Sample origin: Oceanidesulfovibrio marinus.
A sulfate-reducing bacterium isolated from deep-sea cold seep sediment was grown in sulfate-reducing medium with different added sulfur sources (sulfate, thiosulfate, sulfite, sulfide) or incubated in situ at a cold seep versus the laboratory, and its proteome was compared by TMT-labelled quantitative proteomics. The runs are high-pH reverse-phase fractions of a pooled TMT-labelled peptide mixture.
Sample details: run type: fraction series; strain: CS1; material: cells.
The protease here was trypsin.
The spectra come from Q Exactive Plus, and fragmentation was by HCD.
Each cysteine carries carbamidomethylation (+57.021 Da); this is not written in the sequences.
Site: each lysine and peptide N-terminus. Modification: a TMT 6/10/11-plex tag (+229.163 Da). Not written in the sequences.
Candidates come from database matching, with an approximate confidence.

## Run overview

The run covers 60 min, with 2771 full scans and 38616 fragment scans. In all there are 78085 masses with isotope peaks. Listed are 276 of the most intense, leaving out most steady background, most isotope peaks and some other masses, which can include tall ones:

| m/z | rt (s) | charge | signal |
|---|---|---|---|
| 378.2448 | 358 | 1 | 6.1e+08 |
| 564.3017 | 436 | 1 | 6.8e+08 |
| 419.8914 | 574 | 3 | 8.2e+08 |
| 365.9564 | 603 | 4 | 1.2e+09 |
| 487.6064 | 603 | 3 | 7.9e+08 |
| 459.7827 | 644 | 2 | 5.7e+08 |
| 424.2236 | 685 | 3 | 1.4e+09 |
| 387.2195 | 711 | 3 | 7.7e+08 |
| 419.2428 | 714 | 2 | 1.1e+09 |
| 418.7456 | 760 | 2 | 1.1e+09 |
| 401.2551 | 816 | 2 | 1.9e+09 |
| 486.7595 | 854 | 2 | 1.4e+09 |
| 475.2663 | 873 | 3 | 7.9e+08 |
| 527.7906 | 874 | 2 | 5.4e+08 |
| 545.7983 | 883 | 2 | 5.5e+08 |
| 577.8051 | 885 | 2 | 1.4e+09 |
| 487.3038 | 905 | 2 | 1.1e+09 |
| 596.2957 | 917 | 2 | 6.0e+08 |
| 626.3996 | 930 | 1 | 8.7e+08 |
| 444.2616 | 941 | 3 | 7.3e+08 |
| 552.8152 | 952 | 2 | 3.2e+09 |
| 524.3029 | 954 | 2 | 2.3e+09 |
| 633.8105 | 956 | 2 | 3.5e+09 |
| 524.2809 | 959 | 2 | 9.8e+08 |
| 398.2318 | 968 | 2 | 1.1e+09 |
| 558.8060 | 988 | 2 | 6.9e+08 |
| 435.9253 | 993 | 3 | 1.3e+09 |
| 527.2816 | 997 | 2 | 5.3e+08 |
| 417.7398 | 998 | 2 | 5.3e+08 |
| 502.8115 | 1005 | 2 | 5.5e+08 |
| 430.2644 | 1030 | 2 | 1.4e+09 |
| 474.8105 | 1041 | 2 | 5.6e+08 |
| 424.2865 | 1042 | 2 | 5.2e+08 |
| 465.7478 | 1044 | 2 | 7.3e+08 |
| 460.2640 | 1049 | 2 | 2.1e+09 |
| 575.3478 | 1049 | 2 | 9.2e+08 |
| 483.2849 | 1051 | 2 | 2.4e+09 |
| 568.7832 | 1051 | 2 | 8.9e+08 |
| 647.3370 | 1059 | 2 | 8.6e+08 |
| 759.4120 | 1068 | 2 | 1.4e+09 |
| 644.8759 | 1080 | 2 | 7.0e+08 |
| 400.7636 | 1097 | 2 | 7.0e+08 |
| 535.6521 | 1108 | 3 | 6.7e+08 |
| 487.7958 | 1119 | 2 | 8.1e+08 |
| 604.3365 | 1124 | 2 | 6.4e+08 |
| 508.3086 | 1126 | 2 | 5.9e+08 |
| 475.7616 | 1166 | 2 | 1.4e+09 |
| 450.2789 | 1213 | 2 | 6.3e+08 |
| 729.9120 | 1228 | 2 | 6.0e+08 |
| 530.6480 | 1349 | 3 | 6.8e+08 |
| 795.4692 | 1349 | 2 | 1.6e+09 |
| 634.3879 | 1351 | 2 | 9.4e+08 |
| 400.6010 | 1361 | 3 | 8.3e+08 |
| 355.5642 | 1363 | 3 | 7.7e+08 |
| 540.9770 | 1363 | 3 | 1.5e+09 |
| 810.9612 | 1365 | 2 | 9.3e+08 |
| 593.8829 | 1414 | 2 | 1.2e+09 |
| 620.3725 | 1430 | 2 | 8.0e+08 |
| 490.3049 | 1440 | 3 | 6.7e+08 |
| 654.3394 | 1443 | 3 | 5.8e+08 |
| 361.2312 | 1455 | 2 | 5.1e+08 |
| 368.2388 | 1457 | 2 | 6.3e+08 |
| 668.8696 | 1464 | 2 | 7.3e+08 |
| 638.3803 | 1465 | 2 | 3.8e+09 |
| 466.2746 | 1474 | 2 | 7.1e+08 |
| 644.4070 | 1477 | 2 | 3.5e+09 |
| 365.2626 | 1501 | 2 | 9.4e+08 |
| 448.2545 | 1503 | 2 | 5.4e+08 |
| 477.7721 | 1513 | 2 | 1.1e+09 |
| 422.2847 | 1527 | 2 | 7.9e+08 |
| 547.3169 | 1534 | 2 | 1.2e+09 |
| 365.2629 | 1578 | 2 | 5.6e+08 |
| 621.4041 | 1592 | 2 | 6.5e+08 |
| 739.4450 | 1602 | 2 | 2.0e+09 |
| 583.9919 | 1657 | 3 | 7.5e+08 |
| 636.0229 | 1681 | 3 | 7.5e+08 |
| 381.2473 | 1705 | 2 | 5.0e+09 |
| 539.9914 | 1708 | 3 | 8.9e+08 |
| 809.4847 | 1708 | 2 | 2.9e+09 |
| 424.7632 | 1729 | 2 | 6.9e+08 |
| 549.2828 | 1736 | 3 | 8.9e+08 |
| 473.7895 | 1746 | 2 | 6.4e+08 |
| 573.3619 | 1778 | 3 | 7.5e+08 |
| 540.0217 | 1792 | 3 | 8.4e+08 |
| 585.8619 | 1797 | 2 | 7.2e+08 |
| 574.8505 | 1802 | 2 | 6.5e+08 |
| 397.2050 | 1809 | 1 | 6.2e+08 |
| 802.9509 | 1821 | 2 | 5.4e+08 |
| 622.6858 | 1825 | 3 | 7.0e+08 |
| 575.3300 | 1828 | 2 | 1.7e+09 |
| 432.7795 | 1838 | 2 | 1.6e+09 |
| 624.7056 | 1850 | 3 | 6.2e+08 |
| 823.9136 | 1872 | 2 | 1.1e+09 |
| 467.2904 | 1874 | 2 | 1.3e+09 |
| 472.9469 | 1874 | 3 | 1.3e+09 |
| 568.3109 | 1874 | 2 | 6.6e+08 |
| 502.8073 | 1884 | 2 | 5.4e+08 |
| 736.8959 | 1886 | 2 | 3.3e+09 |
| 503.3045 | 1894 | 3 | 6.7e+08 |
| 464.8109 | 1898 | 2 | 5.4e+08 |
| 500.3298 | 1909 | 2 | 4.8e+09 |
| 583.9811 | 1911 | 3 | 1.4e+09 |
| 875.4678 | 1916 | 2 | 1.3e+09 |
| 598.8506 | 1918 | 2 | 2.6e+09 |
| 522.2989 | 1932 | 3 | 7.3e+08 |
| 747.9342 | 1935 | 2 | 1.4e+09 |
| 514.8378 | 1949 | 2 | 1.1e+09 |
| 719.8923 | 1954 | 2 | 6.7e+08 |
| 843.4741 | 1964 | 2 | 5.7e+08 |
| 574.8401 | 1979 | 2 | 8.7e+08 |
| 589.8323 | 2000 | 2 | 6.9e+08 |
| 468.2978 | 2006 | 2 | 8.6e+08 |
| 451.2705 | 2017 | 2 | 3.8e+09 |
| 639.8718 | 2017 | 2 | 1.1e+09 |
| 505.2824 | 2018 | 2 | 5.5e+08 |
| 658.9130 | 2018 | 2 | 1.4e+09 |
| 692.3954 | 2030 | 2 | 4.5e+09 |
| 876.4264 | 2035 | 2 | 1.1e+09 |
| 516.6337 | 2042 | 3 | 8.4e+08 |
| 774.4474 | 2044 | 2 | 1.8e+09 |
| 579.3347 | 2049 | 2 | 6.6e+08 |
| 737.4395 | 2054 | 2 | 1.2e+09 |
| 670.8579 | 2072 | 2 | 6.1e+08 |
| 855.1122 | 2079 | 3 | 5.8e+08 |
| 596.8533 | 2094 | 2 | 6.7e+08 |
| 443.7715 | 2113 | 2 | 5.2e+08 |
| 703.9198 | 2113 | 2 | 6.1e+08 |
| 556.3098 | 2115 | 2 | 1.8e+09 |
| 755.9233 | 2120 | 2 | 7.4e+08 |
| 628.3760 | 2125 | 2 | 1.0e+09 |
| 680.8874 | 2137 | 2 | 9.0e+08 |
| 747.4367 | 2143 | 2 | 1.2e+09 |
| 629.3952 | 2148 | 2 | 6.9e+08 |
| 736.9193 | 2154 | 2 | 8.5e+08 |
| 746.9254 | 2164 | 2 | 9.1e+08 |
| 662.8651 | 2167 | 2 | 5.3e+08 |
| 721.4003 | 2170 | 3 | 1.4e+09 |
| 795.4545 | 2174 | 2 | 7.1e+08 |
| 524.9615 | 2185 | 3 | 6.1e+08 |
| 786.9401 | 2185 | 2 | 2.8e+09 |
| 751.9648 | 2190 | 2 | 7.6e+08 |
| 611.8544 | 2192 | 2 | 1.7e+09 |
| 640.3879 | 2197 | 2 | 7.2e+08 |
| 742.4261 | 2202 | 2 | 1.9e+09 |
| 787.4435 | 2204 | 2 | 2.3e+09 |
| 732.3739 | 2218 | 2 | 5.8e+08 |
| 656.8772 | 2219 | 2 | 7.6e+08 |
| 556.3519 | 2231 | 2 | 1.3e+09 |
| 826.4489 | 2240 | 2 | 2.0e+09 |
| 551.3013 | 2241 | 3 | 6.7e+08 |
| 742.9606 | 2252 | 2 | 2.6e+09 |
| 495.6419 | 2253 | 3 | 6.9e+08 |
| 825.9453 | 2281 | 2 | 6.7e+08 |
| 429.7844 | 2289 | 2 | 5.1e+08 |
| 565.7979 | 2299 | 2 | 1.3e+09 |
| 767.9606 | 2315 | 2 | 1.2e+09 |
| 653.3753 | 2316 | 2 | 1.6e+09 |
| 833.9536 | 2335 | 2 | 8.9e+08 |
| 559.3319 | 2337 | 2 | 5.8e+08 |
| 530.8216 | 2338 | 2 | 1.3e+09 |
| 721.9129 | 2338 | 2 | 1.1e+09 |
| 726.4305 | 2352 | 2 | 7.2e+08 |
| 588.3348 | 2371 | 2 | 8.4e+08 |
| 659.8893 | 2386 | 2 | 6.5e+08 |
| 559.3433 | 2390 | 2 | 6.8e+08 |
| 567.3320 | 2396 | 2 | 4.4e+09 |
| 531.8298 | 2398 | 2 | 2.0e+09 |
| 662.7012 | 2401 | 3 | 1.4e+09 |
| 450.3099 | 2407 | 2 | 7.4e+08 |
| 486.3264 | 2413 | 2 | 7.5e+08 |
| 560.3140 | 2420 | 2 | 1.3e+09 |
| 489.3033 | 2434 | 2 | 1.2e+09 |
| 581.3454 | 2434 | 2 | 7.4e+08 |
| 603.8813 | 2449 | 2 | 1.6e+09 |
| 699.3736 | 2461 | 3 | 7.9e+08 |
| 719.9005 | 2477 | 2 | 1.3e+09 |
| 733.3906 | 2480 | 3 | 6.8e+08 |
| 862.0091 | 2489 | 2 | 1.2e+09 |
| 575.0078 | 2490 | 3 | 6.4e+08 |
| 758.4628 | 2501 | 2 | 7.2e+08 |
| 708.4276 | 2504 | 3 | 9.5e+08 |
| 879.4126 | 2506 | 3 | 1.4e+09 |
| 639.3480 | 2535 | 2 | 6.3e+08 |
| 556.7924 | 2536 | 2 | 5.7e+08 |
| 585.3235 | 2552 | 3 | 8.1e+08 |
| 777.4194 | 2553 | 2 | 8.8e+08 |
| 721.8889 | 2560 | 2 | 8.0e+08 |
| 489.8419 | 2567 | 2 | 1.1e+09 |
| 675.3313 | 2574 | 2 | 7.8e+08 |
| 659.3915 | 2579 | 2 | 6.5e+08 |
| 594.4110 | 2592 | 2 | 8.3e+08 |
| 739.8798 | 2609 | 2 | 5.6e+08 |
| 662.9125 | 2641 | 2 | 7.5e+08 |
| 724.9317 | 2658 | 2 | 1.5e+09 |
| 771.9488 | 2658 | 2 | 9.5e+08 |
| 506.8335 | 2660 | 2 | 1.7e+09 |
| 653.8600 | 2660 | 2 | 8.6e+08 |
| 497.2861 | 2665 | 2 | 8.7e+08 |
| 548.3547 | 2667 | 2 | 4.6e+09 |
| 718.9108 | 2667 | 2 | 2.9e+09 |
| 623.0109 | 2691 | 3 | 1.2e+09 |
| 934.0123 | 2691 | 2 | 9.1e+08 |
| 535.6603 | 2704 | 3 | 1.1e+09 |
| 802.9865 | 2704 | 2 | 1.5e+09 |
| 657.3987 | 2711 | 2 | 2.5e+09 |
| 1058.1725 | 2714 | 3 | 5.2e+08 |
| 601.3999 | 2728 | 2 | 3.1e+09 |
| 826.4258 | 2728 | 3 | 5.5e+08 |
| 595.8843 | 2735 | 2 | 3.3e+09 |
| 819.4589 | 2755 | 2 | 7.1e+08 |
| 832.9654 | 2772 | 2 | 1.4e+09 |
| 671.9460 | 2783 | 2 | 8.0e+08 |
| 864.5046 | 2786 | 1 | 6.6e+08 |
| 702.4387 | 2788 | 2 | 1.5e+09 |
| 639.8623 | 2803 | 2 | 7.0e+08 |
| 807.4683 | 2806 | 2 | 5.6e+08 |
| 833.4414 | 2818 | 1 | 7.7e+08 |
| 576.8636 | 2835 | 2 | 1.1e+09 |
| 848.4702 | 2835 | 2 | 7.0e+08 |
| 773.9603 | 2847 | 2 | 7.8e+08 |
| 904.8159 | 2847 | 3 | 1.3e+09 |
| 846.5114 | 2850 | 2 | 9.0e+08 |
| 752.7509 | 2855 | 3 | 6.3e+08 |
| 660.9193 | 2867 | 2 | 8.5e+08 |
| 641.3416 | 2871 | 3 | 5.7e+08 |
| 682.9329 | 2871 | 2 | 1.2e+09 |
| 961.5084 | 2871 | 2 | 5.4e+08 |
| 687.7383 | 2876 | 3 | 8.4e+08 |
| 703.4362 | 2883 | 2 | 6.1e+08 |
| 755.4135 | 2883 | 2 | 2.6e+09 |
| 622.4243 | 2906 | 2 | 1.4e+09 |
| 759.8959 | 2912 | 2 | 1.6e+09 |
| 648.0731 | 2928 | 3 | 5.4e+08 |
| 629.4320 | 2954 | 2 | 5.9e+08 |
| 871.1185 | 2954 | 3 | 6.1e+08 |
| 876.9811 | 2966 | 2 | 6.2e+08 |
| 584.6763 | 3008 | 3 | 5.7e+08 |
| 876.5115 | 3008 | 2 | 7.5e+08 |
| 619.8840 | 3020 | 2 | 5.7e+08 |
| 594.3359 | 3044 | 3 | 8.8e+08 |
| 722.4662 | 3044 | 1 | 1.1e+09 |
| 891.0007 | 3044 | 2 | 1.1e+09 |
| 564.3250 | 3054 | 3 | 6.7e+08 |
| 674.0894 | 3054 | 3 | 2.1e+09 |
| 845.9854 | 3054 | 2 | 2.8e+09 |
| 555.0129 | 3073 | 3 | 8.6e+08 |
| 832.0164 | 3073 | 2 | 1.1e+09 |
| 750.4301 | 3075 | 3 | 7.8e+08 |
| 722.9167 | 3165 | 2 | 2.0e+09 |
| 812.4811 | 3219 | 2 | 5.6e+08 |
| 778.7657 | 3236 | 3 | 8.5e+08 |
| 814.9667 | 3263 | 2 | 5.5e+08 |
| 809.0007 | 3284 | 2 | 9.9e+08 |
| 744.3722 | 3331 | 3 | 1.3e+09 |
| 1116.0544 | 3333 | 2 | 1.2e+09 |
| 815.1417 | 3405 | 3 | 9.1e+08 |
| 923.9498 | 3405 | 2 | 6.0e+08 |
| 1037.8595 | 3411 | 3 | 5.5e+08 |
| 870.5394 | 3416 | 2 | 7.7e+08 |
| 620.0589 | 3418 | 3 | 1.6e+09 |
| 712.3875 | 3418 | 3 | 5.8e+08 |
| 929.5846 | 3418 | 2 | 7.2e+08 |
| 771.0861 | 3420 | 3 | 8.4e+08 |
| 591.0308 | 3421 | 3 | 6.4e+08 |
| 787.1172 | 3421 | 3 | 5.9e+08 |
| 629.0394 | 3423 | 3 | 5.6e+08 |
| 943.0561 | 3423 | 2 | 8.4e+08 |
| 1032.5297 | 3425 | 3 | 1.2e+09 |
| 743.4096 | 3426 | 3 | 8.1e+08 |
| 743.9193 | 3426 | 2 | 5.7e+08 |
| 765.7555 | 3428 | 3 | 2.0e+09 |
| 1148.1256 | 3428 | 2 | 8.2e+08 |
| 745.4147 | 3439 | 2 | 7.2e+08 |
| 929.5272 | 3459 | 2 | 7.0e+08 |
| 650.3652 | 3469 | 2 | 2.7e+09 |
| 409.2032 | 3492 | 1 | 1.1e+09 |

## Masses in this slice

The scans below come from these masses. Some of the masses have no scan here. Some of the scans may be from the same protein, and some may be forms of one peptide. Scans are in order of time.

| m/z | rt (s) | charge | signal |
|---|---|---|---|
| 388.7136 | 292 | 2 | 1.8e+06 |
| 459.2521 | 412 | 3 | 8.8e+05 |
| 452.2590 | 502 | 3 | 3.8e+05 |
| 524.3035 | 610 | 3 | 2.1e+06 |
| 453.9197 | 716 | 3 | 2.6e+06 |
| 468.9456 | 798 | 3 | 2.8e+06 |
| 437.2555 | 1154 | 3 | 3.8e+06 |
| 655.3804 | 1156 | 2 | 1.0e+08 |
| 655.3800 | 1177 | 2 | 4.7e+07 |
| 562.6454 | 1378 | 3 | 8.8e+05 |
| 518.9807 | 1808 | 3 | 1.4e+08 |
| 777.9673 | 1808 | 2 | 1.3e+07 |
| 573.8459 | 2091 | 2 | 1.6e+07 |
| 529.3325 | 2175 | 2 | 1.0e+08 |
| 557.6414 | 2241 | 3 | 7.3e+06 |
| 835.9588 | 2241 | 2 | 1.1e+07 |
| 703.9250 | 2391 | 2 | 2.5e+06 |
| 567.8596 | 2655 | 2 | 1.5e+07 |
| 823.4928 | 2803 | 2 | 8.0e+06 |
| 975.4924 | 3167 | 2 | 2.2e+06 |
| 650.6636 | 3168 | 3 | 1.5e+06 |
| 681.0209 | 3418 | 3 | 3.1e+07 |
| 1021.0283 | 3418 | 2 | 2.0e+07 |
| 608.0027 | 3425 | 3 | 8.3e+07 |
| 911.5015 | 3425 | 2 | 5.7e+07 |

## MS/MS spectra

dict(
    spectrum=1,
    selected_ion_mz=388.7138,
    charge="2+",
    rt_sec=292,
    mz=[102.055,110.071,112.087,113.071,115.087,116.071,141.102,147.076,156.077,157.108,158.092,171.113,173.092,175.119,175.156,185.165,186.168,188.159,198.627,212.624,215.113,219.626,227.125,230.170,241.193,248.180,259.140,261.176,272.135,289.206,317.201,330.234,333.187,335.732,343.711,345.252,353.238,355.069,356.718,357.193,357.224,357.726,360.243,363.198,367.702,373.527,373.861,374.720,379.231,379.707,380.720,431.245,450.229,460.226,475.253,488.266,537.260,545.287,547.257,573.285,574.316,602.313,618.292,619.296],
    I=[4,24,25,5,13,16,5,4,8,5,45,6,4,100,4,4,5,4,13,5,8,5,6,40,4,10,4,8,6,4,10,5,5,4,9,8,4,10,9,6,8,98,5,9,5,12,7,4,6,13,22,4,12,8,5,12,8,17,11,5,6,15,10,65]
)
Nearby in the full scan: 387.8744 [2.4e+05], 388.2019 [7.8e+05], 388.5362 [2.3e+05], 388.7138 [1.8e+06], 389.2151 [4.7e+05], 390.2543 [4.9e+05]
First choice: SGGGGGR
How sure: 0.98
Could also be: nothing close
Source protein: Keratin, type II cytoskeletal 1 (KRT1, P04264, Homo sapiens) (or a close relative), a common contaminant
Annotated peaks:
imm. R-NH3	112.087
y1-H2O	157.108
y1-NH3	158.092
y1	175.119
y2-NH3	215.113
whole tag	230.170
y3-NH3	272.135
a1	289.206
b1	317.201
p-H2O(2+)	379.707
b3	431.245
y6	460.226
b4	488.266
b5	545.287
a6	574.316
b6	602.313

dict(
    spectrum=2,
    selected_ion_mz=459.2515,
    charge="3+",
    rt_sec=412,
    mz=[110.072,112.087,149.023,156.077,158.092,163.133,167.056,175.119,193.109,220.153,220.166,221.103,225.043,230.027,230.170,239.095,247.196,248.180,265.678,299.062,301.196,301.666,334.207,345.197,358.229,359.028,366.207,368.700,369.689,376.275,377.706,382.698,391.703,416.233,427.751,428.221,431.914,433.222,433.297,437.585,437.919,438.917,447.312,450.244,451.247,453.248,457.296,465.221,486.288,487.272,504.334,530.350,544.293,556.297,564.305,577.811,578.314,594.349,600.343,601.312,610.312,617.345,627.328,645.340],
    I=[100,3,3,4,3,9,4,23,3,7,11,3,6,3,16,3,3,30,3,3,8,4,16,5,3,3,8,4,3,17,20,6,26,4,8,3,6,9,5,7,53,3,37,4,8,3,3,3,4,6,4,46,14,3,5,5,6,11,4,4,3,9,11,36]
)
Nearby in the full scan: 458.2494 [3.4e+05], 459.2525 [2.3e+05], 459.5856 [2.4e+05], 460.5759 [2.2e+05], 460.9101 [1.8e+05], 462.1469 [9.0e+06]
First choice: DAAGTHM[Oxidation]AK
How sure: 0.99
Could also be: nothing close
Source protein: siroheme decarboxylase (DQK91_13935, A0A6P1ZFW8)
Annotated peaks:
imm. H	110.072
whole tag	230.170
y4-CH4SO(2+)	334.207
b1	345.197
y4(2+)	366.207
y1	376.275
b6-H2O(2+)	382.698
b6(2+)	391.703
b2	416.233
p-CH4SO(3+)	437.919
y2	447.312
p-H2O(3+)	453.248
b7(2+)	465.221
b3	487.272
y3-CH4SO	530.350
b4	544.293
y3	594.349
a5	617.345
b5-H2O	627.328
b5	645.340

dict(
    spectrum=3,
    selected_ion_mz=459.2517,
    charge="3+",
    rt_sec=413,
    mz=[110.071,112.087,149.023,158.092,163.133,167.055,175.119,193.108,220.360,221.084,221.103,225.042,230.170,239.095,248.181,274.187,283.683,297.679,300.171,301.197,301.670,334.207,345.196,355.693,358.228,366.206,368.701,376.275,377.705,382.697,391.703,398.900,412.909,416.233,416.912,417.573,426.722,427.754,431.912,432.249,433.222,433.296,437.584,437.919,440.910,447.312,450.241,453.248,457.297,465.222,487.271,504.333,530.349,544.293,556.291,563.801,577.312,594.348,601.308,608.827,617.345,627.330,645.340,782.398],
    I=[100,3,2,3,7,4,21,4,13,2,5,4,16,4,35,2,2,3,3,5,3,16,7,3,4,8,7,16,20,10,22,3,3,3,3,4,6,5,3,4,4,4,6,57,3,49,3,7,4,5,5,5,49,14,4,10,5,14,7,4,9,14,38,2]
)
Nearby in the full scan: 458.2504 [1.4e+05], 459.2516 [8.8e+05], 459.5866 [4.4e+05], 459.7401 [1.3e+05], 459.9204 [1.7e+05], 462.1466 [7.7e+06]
The same precursor as scan 2 and at about the same time. Shared peaks include scan 2's b4, b5, b6(2+), b7(2+), y1, y2, y3 and y4(2+).
First choice: DAAGTHM[Oxidation]AK
How sure: 0.99
Could also be: nothing close
Source protein: siroheme decarboxylase (DQK91_13935, A0A6P1ZFW8)
Annotated peaks:
imm. H	110.071
whole tag	230.170
y3(2+)	297.679
y4-CH4SO(2+)	334.207
b1	345.196
y4(2+)	366.206
y1	376.275
b6-H2O(2+)	382.697
b6(2+)	391.703
b2	416.233
p-CH4SO(3+)	437.919
y2	447.312
p-H2O(3+)	453.248
b7(2+)	465.222
b3	487.271
y3-CH4SO	530.349
b4	544.293
y3	594.348
a5	617.345
b5-H2O	627.330
b5	645.340
b6	782.398

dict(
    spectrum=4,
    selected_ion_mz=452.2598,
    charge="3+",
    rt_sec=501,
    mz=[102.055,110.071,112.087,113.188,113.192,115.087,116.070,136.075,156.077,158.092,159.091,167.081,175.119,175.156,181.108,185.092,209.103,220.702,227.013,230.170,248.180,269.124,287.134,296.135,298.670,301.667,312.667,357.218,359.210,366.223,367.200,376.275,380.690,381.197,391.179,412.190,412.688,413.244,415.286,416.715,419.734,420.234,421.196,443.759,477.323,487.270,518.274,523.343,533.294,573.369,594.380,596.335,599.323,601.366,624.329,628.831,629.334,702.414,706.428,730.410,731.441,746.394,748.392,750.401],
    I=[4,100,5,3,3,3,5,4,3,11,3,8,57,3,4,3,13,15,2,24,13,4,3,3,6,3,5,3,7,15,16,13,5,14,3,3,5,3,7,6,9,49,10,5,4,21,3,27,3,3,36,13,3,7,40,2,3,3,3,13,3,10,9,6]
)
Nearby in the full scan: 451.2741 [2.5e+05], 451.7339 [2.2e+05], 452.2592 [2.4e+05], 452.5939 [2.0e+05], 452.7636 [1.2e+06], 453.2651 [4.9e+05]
First choice: EQHHAFK
How sure: 0.99
Could also be: nothing close
Source protein: TAXI family TRAP transporter solute-binding subunit (DQK91_08805, A0A6P1ZHM4)
Annotated peaks:
imm. E	102.055
imm. H	110.071
internal HA-CO	181.108
internal HA	209.103
whole tag	230.170
b3(2+)	312.667
b1	359.210
y4(2+)	366.223
y1	376.275
b4(2+)	381.197
b5(2+)	416.715
b2	487.270
y2	523.343
y3	594.380
a3	596.335
b3	624.329
y4	731.441

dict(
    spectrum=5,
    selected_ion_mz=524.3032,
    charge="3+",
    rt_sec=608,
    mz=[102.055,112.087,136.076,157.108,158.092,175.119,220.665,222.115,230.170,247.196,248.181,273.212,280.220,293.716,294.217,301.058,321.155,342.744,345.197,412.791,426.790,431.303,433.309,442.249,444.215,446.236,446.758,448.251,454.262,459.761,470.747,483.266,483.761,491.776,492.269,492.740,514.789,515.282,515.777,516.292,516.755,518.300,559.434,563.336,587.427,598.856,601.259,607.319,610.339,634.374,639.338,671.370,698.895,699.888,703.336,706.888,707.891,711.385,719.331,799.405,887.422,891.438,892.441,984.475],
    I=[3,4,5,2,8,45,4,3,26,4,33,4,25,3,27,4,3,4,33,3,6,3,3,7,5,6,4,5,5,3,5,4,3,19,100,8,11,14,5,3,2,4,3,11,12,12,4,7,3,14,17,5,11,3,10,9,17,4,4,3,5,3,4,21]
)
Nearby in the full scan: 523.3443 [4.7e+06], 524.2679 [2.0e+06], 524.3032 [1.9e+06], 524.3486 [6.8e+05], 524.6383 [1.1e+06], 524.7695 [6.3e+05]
First choice: KPPASGEAAER
How sure: 0.99
Could also be: nothing close
Source protein: siroheme decarboxylase (DQK91_13935, A0A6P1ZFW8)
Annotated peaks:
imm. E	102.055
imm. R-NH3	112.087
y1-H2O	157.108
y1-NH3	158.092
y1	175.119
whole tag	230.170
b1(2+)	294.217
b2(2+)	342.744
b4(2+)	426.790
y9(2+)	444.215
y4	446.236
y10(2+)	492.740
p-H2O(3+)	518.300
a1	559.434
b7(2+)	563.336
b1	587.427
b8(2+)	598.856
b9(2+)	634.374
b10(2+)	698.895
y7	719.331
y9	887.422
y10	984.475

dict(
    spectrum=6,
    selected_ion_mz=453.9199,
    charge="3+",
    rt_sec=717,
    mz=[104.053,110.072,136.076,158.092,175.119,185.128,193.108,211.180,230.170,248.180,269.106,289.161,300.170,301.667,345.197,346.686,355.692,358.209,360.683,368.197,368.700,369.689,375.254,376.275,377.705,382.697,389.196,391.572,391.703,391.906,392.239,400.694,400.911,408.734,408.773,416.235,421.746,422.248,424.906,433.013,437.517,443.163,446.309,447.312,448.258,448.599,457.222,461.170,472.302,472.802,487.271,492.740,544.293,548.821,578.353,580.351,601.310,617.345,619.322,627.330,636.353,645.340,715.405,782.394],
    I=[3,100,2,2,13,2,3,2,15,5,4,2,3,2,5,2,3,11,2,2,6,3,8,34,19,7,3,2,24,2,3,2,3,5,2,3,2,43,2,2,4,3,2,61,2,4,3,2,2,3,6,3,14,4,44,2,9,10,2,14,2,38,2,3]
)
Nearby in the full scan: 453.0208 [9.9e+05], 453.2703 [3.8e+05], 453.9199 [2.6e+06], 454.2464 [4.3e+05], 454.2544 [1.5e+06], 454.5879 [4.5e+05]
Relative to scan 2, this peptide measures about 15.99 Da lighter. Recurring here: that scan's b1, b2, b3, b4, b5, b6(2+), y1 and y2. Shifted by that mass, divided by the ion's charge: that scan's b7(2+) to 457.222, y3 to 578.353, y4(2+) to 358.209.
First choice: DAAGTHMAK
How sure: 0.99
Could also be: nothing close
Source protein: siroheme decarboxylase (DQK91_13935, A0A6P1ZFW8)
Annotated peaks:
imm. M	104.053
imm. H	110.072
whole tag	230.170
internal HM	269.106
b1	345.197
y4(2+)	358.209
y1	376.275
b6-H2O(2+)	382.697
b6(2+)	391.703
y5(2+)	408.734
b2	416.235
y2	447.312
b7(2+)	457.222
b3	487.271
b8(2+)	492.740
b4	544.293
y3	578.353
a5	617.345
b5-H2O	627.330
b5	645.340
y4	715.405
b6	782.394

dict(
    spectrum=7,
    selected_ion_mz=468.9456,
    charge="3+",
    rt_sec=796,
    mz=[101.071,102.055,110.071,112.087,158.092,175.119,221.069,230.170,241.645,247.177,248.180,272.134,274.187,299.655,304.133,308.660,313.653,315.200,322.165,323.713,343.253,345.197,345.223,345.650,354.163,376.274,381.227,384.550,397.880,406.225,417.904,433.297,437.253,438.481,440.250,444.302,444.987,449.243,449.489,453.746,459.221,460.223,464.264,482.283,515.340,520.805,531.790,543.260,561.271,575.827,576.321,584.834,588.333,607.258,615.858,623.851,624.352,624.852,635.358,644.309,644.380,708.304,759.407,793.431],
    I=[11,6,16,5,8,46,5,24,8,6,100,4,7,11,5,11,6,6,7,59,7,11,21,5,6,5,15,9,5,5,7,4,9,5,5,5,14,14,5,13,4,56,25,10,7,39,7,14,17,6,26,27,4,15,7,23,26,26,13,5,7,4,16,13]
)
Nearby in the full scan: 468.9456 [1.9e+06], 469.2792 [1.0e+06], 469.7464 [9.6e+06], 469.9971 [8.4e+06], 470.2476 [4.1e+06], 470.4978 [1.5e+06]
First choice: ITAEDNKR
How sure: 0.99
Could also be: nothing close
Source protein: Acetyl-coenzyme A carboxylase carboxyl transferase subunits beta/alpha (DQK91_13290, A0A6P1ZHS4)
Annotated peaks:
imm. E	102.055
imm. R-NH3	112.087
y1-NH3	158.092
y1	175.119
whole tag	230.170
y3-NH3(2+)	315.200
y3(2+)	323.713
b1	343.253
y4(2+)	381.227
b2	444.302
b3	515.340
y7(2+)	531.790
b7(2+)	615.858
b4	644.380
b5	759.407

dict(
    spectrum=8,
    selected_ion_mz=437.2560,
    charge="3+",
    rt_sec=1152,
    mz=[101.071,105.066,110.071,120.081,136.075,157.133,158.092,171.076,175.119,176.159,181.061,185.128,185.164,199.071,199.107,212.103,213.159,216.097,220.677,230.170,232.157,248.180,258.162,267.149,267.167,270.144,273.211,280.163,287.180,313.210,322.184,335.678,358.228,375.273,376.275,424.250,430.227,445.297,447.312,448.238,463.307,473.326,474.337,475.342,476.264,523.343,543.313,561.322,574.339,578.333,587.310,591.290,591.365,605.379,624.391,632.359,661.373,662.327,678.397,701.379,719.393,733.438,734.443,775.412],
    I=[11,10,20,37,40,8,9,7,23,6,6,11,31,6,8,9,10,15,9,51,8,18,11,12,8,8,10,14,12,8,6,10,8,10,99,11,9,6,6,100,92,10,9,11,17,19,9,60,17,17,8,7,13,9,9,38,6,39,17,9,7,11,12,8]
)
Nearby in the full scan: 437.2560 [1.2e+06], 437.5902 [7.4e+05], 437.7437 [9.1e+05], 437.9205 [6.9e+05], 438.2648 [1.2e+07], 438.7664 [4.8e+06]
First choice: W[Dioxidation]IASQSK
How sure: 0.90
Could also be: nothing close
Source protein: Uncharacterized protein (E8L03_09630, A0ABX6NEY7)
Annotated peaks:
imm. Q	101.071
internal IA-CO	157.133
internal IA	185.128
internal SQ	216.097
whole tag	230.170
y2(2+)	232.157
y3-H2O(2+)	287.180
y1	376.275
y2-H2O	445.297
b1	448.238
y2	463.307
b2-H2O	543.313
b2	561.322
y3-NH3	574.339
y3	591.365
b3	632.359
y4-NH3	661.373
y4	678.397
b4-H2O	701.379
b4	719.393

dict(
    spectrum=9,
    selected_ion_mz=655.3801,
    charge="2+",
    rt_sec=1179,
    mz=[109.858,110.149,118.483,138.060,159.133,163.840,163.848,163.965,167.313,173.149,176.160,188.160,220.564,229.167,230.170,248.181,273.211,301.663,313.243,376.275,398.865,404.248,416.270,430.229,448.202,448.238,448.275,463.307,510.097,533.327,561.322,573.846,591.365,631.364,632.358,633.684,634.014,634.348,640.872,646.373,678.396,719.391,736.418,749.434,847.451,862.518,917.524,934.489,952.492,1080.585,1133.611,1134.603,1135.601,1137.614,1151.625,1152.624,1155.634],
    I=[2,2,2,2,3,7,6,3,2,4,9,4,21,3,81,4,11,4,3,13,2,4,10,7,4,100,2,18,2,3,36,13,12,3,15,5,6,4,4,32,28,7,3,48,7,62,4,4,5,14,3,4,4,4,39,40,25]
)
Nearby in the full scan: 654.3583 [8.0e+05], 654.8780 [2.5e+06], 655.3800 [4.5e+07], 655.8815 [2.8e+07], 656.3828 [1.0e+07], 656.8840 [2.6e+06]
The same neutral mass as scan 8, at another charge and at about the same time. The peaks in common include scan 8's b1, b2, b3, b4, y1, y2, y3 and y4.
First choice: W[Dioxidation]IASQSK
How sure: 0.90
Could also be: nothing close
Source protein: Uncharacterized protein (E8L03_09630, A0ABX6NEY7)
Annotated peaks:
whole tag	230.170
y1	376.275
b1	448.238
y2	463.307
a2	533.327
b2	561.322
y3	591.365
b3	632.358
p-H2O(2+)	646.373
y4	678.396
b4	719.391
y5	749.434
b5	847.451
y6	862.518
b6	934.489

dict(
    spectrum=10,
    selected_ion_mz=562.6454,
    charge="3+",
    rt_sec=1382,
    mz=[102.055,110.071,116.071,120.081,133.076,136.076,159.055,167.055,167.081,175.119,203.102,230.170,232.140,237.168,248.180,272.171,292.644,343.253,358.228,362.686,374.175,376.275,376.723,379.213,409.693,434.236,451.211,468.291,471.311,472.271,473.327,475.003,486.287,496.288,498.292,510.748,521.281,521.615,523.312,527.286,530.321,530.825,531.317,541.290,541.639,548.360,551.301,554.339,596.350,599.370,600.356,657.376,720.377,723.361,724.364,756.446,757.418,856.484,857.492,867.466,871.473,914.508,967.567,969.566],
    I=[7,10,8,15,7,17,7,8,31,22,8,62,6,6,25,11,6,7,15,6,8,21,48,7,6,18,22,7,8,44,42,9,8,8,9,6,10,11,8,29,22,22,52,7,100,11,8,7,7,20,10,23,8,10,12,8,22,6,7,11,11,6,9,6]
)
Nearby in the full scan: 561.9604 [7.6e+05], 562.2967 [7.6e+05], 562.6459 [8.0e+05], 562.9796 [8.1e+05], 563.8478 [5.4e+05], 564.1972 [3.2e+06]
First choice: IQEGVNGVIQM[Oxidation]PR
How sure: 0.90
Could also be: nothing close
Source protein: Acetyl-coenzyme A carboxylase carboxyl transferase subunits beta/alpha (DQK91_13290, A0A6P1ZHS4)
Annotated peaks:
imm. E	102.055
y1	175.119
whole tag	230.170
y2	272.171
b1	343.253
b2	471.311
y5-CH4SO	596.350
b3	600.356
b4	657.376
b5	756.446

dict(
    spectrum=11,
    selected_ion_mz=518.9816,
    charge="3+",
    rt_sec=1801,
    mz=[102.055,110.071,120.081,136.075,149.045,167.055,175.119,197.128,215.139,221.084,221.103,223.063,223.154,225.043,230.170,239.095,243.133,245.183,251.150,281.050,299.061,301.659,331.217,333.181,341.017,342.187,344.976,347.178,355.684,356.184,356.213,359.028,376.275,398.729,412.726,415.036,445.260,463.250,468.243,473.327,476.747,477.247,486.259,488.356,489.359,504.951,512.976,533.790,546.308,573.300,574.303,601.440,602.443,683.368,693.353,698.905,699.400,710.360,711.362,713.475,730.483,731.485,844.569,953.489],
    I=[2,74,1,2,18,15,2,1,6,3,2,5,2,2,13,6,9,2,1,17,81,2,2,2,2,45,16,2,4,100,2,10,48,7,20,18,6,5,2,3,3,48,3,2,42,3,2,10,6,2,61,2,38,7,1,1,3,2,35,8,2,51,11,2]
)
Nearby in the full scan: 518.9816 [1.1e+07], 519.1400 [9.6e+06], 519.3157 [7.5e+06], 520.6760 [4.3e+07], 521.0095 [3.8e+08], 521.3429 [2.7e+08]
First choice: TNEHIELLK
How sure: 0.99
Could also be: nothing close
Source protein: Acetyl-coenzyme A carboxylase carboxyl transferase subunits beta/alpha (DQK91_13290, A0A6P1ZHS4)
Annotated peaks:
imm. E	102.055
imm. H	110.071
internal IE-CO	215.139
internal HI-CO	223.154
whole tag	230.170
internal IE	243.133
y2(2+)	245.183
internal HI	251.150
b1	331.217
b4-H2O(2+)	347.178
b4(2+)	356.184
y1	376.275
b5(2+)	412.726
b2	445.260
b6-H2O(2+)	468.243
b6(2+)	477.247
y2	489.359
p-H2O(3+)	512.976
b7(2+)	533.790
a3	546.308
b3	574.303
y3	602.443
a4	683.368
b4-H2O	693.353
b4	711.362
y4-H2O	713.475
y4	731.485
y5	844.569
b6	953.489

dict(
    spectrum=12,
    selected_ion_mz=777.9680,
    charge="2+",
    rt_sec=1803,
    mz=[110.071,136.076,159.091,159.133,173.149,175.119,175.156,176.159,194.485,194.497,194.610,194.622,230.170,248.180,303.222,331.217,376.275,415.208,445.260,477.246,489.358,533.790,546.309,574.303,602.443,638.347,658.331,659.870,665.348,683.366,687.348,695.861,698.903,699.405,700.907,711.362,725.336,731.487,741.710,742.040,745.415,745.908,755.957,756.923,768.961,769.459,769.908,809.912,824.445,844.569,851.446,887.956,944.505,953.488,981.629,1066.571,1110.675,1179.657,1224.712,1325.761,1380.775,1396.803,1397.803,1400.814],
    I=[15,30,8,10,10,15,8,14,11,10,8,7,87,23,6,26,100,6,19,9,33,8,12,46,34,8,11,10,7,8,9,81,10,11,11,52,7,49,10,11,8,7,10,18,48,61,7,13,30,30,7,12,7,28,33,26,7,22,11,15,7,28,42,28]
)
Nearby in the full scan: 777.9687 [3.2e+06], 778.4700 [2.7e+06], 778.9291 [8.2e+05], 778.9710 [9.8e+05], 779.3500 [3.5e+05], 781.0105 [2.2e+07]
Same neutral mass as scan 11, at another charge and at about the same time. Recurring here: scan 11's b6, b6(2+), b7(2+), y1, y2, y3, y4 and y5.
First choice: TNEHIELLK
How sure: 0.99
Could also be: nothing close
Source protein: Acetyl-coenzyme A carboxylase carboxyl transferase subunits beta/alpha (DQK91_13290, A0A6P1ZHS4)
Annotated peaks:
imm. H	110.071
whole tag	230.170
a1	303.222
b1	331.217
y1	376.275
b2	445.260
b6(2+)	477.246
y2	489.358
b7(2+)	533.790
a3	546.309
b3	574.303
y3	602.443
a4	683.366
b4	711.362
y4	731.487
p-H2O(2+)	768.961
p-NH3(2+)	769.459
b5	824.445
y5	844.569
b6	953.488
y6	981.629
b7	1066.571
y7	1110.675
b8	1179.657
y8	1224.712

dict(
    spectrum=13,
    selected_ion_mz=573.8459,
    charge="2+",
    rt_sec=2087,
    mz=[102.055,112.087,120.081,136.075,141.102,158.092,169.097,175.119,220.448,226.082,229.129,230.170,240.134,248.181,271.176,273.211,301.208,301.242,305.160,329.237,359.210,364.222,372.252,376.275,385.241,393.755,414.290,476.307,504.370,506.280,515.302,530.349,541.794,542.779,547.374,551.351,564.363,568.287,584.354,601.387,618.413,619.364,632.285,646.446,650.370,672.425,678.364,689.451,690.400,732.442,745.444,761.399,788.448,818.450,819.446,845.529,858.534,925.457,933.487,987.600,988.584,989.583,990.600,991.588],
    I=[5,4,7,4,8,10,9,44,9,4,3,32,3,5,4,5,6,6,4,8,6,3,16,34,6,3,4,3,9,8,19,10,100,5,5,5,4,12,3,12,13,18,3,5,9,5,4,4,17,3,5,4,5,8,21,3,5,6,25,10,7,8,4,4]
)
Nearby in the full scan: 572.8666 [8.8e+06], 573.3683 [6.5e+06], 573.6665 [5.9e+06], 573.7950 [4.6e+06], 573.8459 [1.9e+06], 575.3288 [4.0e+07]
First choice: VFSPGALAR
How sure: 0.75
Could also be: nothing close
Source protein: Adenosylcobinamide-GDP ribazoletransferase (cobS, A0ABX6NIX2), if the peptide is right
Annotated peaks:
imm. R-NH3	112.087
imm. F	120.081
y1-NH3	158.092
y1	175.119
y2-NH3	229.129
whole tag	230.170
a1	301.242
b1	329.237
b2	476.307
y6	584.354
b6	788.448
y8	818.450

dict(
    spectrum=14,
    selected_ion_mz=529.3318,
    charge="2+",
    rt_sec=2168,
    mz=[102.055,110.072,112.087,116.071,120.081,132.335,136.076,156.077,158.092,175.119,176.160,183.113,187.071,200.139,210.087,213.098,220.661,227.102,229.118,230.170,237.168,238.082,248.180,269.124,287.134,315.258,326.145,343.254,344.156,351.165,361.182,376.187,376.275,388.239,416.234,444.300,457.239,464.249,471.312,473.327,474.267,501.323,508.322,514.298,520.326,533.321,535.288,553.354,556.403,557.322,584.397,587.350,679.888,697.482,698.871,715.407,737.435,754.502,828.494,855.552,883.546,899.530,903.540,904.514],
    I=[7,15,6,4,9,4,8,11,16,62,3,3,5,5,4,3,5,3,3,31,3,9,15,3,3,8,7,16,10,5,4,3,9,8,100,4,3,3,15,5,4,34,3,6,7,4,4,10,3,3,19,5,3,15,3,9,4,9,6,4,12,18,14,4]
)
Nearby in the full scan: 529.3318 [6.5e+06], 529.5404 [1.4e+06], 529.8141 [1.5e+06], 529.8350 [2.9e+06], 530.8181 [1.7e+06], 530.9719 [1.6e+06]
First choice: LQLLGER
How sure: 0.99
Could also be: nothing close
Source protein: Acetyl-coenzyme A carboxylase carboxyl transferase subunits beta/alpha (DQK91_13290, A0A6P1ZHS4)
Annotated peaks:
imm. E	102.055
imm. R-NH3	112.087
y1-NH3	158.092
y1	175.119
whole tag	230.170
y2-NH3	287.134
a1	315.258
b1	343.254
y3-NH3	344.156
y3	361.182
y4-NH3	457.239
b2	471.312
y4	474.267
p-H2O(2+)	520.326
a3	556.403
b3	584.397
y5	587.350
b4	697.482
y6	715.407
b5	754.502
a6	855.552
b6	883.546

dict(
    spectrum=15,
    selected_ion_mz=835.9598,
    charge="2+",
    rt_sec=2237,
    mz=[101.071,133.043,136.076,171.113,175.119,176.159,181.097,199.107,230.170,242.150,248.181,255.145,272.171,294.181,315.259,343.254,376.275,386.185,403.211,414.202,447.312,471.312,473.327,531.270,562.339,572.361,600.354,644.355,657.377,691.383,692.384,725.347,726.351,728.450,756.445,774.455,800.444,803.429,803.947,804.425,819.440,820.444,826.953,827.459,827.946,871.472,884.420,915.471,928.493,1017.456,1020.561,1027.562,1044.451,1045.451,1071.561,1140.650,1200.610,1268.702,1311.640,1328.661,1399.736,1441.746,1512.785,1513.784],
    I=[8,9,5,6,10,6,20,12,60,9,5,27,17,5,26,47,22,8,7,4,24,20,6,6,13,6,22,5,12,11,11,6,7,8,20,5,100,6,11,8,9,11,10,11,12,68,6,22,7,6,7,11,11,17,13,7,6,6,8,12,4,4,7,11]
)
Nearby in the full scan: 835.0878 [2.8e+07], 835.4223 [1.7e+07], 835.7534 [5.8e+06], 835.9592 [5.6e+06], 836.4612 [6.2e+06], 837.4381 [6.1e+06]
Compared with scan 10, the neutral mass is about 15.01 Da lighter. The peaks in common include that scan's b1, b2, b3, b4, b5, y1 and y2.
First choice: IQEGVN[Deamidated]GVIQMPR
How sure: 0.99
Could also be: nothing close
Source protein: Acetyl-coenzyme A carboxylase carboxyl transferase subunits beta/alpha (DQK91_13290, A0A6P1ZHS4)
Annotated peaks:
imm. Q	101.071
y1	175.119
whole tag	230.170
internal IQ	242.150
y2-NH3	255.145
y2	272.171
a1	315.259
b1	343.254
y3-NH3	386.185
y3	403.211
b2	471.312
y4	531.270
a3	572.361
b3	600.354
y5	644.355
b4	657.377
a5	728.450
b5	756.445
y7	800.444
p-H2O(2+)	826.953
p-H2O(2+) 13C	827.459
b6	871.472
y8	915.471
b7	928.493
b8	1027.562
y10	1071.561
b9	1140.650
y11	1200.610
b10	1268.702
y12-NH3	1311.640
y12	1328.661
b11	1399.736

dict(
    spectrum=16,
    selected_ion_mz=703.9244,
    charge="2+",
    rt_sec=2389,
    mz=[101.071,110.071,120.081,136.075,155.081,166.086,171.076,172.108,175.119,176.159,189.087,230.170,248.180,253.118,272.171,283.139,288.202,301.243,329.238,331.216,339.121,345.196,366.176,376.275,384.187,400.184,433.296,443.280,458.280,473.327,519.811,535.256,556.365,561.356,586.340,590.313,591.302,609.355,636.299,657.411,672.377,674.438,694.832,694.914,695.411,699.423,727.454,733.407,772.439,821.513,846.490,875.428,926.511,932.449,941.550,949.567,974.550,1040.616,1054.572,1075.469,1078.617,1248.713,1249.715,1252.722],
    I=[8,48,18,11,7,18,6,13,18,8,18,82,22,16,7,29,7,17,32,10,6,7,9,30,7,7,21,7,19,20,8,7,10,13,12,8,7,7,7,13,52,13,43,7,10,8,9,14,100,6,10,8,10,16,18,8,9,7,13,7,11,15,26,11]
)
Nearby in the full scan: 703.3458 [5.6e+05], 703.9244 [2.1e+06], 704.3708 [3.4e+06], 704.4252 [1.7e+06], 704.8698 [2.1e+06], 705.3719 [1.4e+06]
First choice: VEQFLQGK
How sure: 0.99
Could also be: nothing close
Source protein: Uncharacterized protein (E8L03_20550, A0ABX6NKL2)
Annotated peaks:
imm. Q	101.071
imm. F	120.081
whole tag	230.170
a1	301.243
b1	329.238
y1	376.275
y2	433.296
b2	458.280
y3	561.356
b3	586.340
y4-NH3	657.411
y4	674.438
p-H2O(2+)	694.914
p-NH3(2+)	695.411
b4	733.407
y5	821.513
b5	846.490
y6	949.567
b6	974.550
y7	1078.617

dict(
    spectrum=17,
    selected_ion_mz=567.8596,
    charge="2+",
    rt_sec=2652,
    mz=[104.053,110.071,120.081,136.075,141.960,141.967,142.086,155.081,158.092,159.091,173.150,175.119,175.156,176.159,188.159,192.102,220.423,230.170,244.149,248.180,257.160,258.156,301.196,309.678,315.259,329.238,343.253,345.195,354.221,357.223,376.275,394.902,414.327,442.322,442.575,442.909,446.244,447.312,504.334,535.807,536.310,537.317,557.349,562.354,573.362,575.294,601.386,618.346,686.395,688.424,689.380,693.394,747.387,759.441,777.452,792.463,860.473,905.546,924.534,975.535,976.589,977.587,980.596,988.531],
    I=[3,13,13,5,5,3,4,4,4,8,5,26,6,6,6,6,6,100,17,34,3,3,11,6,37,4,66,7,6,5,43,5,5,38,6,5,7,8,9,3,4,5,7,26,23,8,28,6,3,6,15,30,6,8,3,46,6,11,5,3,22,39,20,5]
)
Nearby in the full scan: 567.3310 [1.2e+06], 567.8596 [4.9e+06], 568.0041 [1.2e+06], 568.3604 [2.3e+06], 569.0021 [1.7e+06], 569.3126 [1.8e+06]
First choice: none found

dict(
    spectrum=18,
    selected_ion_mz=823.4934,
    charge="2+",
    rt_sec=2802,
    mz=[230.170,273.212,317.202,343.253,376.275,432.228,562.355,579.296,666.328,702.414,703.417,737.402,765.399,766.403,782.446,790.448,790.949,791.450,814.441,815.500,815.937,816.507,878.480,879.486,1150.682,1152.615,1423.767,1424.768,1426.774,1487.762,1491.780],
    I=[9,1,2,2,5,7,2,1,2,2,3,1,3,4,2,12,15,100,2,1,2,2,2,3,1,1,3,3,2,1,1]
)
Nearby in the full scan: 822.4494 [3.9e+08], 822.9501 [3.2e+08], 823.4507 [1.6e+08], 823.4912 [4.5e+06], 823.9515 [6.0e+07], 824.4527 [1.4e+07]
First choice: LISLDEDAIAK
How sure: 0.60
Could also be: nothing close
Source protein: TAXI family TRAP transporter solute-binding subunit (DQK91_08805, A0A6P1ZHM4), if the peptide is right
Annotated peaks:
whole tag	230.170
b1	343.253
y1	376.275
Looks chimeric with: SDFSVIGM[Oxidation]WK (2+), giving b2 432.228, y2 562.355, b3 579.296, b4 666.328, b5 765.399, b6 878.480

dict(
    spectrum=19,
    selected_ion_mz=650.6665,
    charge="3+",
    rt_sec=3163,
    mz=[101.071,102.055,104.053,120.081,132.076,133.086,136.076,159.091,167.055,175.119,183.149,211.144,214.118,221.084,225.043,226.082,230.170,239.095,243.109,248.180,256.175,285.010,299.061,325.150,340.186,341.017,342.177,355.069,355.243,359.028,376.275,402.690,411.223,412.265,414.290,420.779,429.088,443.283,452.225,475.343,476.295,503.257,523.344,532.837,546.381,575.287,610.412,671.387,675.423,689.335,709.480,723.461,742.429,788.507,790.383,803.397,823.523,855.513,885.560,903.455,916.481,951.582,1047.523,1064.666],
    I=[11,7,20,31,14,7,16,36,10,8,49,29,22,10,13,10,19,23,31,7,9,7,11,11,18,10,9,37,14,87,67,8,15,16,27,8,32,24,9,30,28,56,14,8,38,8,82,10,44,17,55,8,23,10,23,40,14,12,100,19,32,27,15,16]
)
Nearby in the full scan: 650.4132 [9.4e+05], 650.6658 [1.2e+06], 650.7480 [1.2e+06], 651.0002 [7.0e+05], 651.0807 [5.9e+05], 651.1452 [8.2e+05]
First choice: ESELDLMLTWPSGSR
How sure: 0.99
Could also be: nothing close
Source protein: Uncharacterized protein (E8L03_20550, A0ABX6NKL2)
Annotated peaks:
imm. E	102.055
imm. M	104.053
imm. W	159.091
y1	175.119
whole tag	230.170
y5	503.257
b3	575.287
y6	689.335
y7	790.383
b5	803.397
b6	916.481
b7	1047.523

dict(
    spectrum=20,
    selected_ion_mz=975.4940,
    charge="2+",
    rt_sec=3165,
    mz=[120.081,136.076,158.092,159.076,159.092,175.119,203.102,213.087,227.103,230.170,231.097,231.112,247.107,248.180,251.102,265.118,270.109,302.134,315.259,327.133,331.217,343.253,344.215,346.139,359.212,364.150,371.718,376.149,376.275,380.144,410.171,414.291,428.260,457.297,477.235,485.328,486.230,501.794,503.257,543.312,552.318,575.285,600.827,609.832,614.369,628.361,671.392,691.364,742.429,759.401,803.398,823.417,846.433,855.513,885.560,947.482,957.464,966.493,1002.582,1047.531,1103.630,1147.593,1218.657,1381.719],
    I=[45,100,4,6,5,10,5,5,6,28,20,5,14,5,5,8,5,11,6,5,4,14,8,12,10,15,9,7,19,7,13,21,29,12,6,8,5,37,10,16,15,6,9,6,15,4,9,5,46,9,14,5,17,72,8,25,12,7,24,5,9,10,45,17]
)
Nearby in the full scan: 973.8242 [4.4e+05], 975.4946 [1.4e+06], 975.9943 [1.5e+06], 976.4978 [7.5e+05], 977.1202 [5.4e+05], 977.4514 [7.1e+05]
Same neutral mass as scan 19, at another charge and at about the same time. Recurring here: scan 19's b3, b5, b7, y1 and y5.
First choice: ESELDLMLTWPSGSR
How sure: 0.90
Could also be: nothing close
Source protein: Uncharacterized protein (E8L03_20550, A0ABX6NKL2)
Annotated peaks:
y1-NH3	158.092
imm. W	159.092
y1	175.119
whole tag	230.170
a1	331.217
b1	359.212
y5-NH3	486.230
y5	503.257
b3	575.285
b5	803.398
p-H2O(2+)	966.493
b7	1047.531
y10	1147.593

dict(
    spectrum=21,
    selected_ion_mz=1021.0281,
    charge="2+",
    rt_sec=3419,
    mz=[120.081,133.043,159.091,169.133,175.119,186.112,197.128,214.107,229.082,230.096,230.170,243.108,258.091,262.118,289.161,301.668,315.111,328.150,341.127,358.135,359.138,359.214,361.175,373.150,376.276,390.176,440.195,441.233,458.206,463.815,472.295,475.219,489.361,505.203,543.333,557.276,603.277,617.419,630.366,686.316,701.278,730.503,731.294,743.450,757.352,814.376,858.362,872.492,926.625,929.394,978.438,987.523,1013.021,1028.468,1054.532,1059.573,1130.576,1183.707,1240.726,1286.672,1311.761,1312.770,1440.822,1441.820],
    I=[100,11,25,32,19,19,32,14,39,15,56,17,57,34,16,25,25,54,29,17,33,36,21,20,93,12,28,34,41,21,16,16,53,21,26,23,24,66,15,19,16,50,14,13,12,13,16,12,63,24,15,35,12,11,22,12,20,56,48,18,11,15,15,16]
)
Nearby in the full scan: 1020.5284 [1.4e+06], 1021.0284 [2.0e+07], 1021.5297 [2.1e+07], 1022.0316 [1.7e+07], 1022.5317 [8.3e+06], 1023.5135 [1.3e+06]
First choice: ELASLEDLFTFQENR
How sure: 0.99
Could also be: nothing close
Source protein: Acetyl-coenzyme A carboxylase carboxyl transferase subunits beta/alpha (DQK91_13290, A0A6P1ZHS4)
Annotated peaks:
imm. F	120.081
y1	175.119
whole tag	230.170
y2	289.161
b1	359.214
b2	472.295
b3	543.333
b4	630.366
b5	743.450
b6	872.492
b7	987.523
y8	1054.532

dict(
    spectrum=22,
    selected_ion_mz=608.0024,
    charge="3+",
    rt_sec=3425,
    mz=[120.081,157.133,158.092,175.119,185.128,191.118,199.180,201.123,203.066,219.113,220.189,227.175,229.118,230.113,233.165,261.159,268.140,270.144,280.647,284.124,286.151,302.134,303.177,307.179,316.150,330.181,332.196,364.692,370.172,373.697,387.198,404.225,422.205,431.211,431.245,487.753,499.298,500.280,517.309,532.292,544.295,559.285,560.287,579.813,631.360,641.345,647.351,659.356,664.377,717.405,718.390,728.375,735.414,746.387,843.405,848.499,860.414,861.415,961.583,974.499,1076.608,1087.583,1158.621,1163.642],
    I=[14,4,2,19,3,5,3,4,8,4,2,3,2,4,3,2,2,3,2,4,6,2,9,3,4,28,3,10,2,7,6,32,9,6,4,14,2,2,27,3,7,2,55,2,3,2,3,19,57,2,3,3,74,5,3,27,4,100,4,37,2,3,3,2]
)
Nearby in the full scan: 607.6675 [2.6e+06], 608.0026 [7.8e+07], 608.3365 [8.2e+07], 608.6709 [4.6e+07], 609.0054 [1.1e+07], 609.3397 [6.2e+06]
First choice: SGGEVSDLLAFLTQR
How sure: 0.99
Could also be: nothing close
Source protein: Uncharacterized protein (E8L03_09630, A0ABX6NEY7)
Annotated peaks:
imm. F	120.081
internal LA-CO	157.133
y1-NH3	158.092
y1	175.119
internal LA	185.128
internal AF-CO	191.118
internal LL-CO	199.180
internal EV-CO	201.123
internal SD	203.066
internal AF	219.113
internal LL	227.175
internal EV	229.118
internal TQ	230.113
internal FL-CO	233.165
internal FL	261.159
internal VSD-H2O	284.124
y2-NH3	286.151
internal VSD	302.134
y2	303.177
internal EVS	316.150
internal LAF	332.196
y3-NH3	387.198
y3	404.225
b3	431.245
y4-H2O	499.298
y4-NH3	500.280
y4	517.309
a4	532.292
b4	560.287
a5	631.360
b5-H2O	641.345
y5-NH3	647.351
b5	659.356
y5	664.377
y6-H2O	717.405
y6-NH3	718.390
b6-H2O	728.375
y6	735.414
b6	746.387
b7-H2O	843.405
y7	848.499
b7	861.415
y8	961.583
b8	974.499
y9	1076.608
b9	1087.583
b10	1158.621
y10	1163.642

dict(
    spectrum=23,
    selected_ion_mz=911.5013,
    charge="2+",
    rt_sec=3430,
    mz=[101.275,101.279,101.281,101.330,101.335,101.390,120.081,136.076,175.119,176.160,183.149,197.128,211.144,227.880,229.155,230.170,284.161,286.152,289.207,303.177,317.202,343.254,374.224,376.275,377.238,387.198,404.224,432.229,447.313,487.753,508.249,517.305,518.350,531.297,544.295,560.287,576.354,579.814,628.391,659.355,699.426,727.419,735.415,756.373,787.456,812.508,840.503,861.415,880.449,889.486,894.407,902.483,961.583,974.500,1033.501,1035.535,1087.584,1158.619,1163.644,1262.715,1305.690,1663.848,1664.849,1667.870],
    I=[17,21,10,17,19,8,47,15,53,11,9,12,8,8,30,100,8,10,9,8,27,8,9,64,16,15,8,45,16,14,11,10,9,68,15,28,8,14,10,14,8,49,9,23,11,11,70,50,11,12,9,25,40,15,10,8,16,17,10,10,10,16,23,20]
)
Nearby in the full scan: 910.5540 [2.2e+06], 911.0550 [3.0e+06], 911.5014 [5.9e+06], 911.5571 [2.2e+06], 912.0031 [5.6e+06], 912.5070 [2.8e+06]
The same neutral mass as scan 22, in a different charge state and at about the same time. The peaks in common include that scan's b10, y1, y2, y3, y4, y6, y8 and y10.
First choice: SGGEVSDLLAFLTQR
How sure: 0.99
Could also be: nothing close
Source protein: Uncharacterized protein (E8L03_09630, A0ABX6NEY7)
Annotated peaks:
imm. F	120.081
y1	175.119
whole tag	230.170
y2-NH3	286.152
a1	289.207
y2	303.177
b1	317.202
b2	374.224
y3-NH3	387.198
y3	404.224
y4	517.305
b4	560.287
b5	659.355
y6	735.415
b7	861.415
y8	961.583
b8	974.500
b9	1087.584
b10	1158.619
y10	1163.644
y11	1262.715
b11	1305.690

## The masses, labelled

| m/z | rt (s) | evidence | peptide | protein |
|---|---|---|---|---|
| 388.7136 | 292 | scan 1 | SGGGGGR | KRT1 of Homo sapiens (or a close relative), a contaminant |
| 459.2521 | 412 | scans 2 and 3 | DAAGTHM[Oxidation]AK | siroheme decarboxylase (A0A6P1ZFW8) |
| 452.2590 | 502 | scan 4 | EQHHAFK | TAXI family TRAP transporter solute-binding subunit (A0A6P1ZHM4) |
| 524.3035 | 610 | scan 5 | KPPASGEAAER | siroheme decarboxylase (A0A6P1ZFW8) |
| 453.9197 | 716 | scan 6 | DAAGTHMAK | siroheme decarboxylase (A0A6P1ZFW8) |
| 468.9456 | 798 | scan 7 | ITAEDNKR | Acetyl-coenzyme A carboxylase carboxyl transferase subunits beta/alpha (A0A6P1ZHS4) |
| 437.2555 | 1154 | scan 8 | W[Dioxidation]IASQSK | Uncharacterized protein (A0ABX6NEY7) |
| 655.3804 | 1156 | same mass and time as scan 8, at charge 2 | W[Dioxidation]IASQSK | Uncharacterized protein (A0ABX6NEY7) |
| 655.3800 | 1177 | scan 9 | W[Dioxidation]IASQSK | Uncharacterized protein (A0ABX6NEY7) |
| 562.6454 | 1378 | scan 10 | IQEGVNGVIQM[Oxidation]PR | Acetyl-coenzyme A carboxylase carboxyl transferase subunits beta/alpha (A0A6P1ZHS4) |
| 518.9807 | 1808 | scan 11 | TNEHIELLK | Acetyl-coenzyme A carboxylase carboxyl transferase subunits beta/alpha (A0A6P1ZHS4) |
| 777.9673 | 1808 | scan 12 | TNEHIELLK | Acetyl-coenzyme A carboxylase carboxyl transferase subunits beta/alpha (A0A6P1ZHS4) |
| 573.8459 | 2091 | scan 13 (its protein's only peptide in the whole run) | VFSPGALAR (uncertain) | cobS, if the peptide is right (rests on one peptide) |
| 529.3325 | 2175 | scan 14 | LQLLGER | Acetyl-coenzyme A carboxylase carboxyl transferase subunits beta/alpha (A0A6P1ZHS4) |
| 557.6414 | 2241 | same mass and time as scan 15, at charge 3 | IQEGVN[Deamidated]GVIQMPR | Acetyl-coenzyme A carboxylase carboxyl transferase subunits beta/alpha (A0A6P1ZHS4) |
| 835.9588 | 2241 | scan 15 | IQEGVN[Deamidated]GVIQMPR | Acetyl-coenzyme A carboxylase carboxyl transferase subunits beta/alpha (A0A6P1ZHS4) |
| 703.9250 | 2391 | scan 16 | VEQFLQGK | Uncharacterized protein (A0ABX6NKL2) |
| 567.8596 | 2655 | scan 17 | not assigned | - |
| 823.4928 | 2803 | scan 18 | LISLDEDAIAK (uncertain) | TAXI family TRAP transporter solute-binding subunit (A0A6P1ZHM4), if the peptide is right |
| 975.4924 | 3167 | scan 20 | ESELDLMLTWPSGSR | Uncharacterized protein (A0ABX6NKL2) |
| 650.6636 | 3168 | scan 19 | ESELDLMLTWPSGSR | Uncharacterized protein (A0ABX6NKL2) |
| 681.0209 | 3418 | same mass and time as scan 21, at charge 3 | ELASLEDLFTFQENR | Acetyl-coenzyme A carboxylase carboxyl transferase subunits beta/alpha (A0A6P1ZHS4) |
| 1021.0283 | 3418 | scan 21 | ELASLEDLFTFQENR | Acetyl-coenzyme A carboxylase carboxyl transferase subunits beta/alpha (A0A6P1ZHS4) |
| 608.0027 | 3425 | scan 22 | SGGEVSDLLAFLTQR | Uncharacterized protein (A0ABX6NEY7) |
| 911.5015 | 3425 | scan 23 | SGGEVSDLLAFLTQR | Uncharacterized protein (A0ABX6NEY7) |

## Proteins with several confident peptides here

- Scans 2, 3, 5 and 6: 2 peptides of siroheme decarboxylase (DQK91_13935, A0A6P1ZFW8). These scans cover residues 88-96 and 107-117 of its 167 residues.
- Scans 7, 10, 11, 12, 14, 15 and 21: 5 peptides of Acetyl-coenzyme A carboxylase carboxyl transferase subunits beta/alpha (DQK91_13290, A0A6P1ZHS4). These scans cover residues 7-13, 25-33, 54-68, 277-284 and 637-649 of its 755 residues.
- Scans 8, 9, 22 and 23: 2 peptides of Uncharacterized protein (E8L03_09630, A0ABX6NEY7). These scans cover residues 22-36 and 75-81 of its 247 residues.
- Scans 16, 19 and 20: 2 peptides of Uncharacterized protein (E8L03_20550, A0ABX6NKL2). These scans cover residues 85-99 and 143-150 of its 162 residues.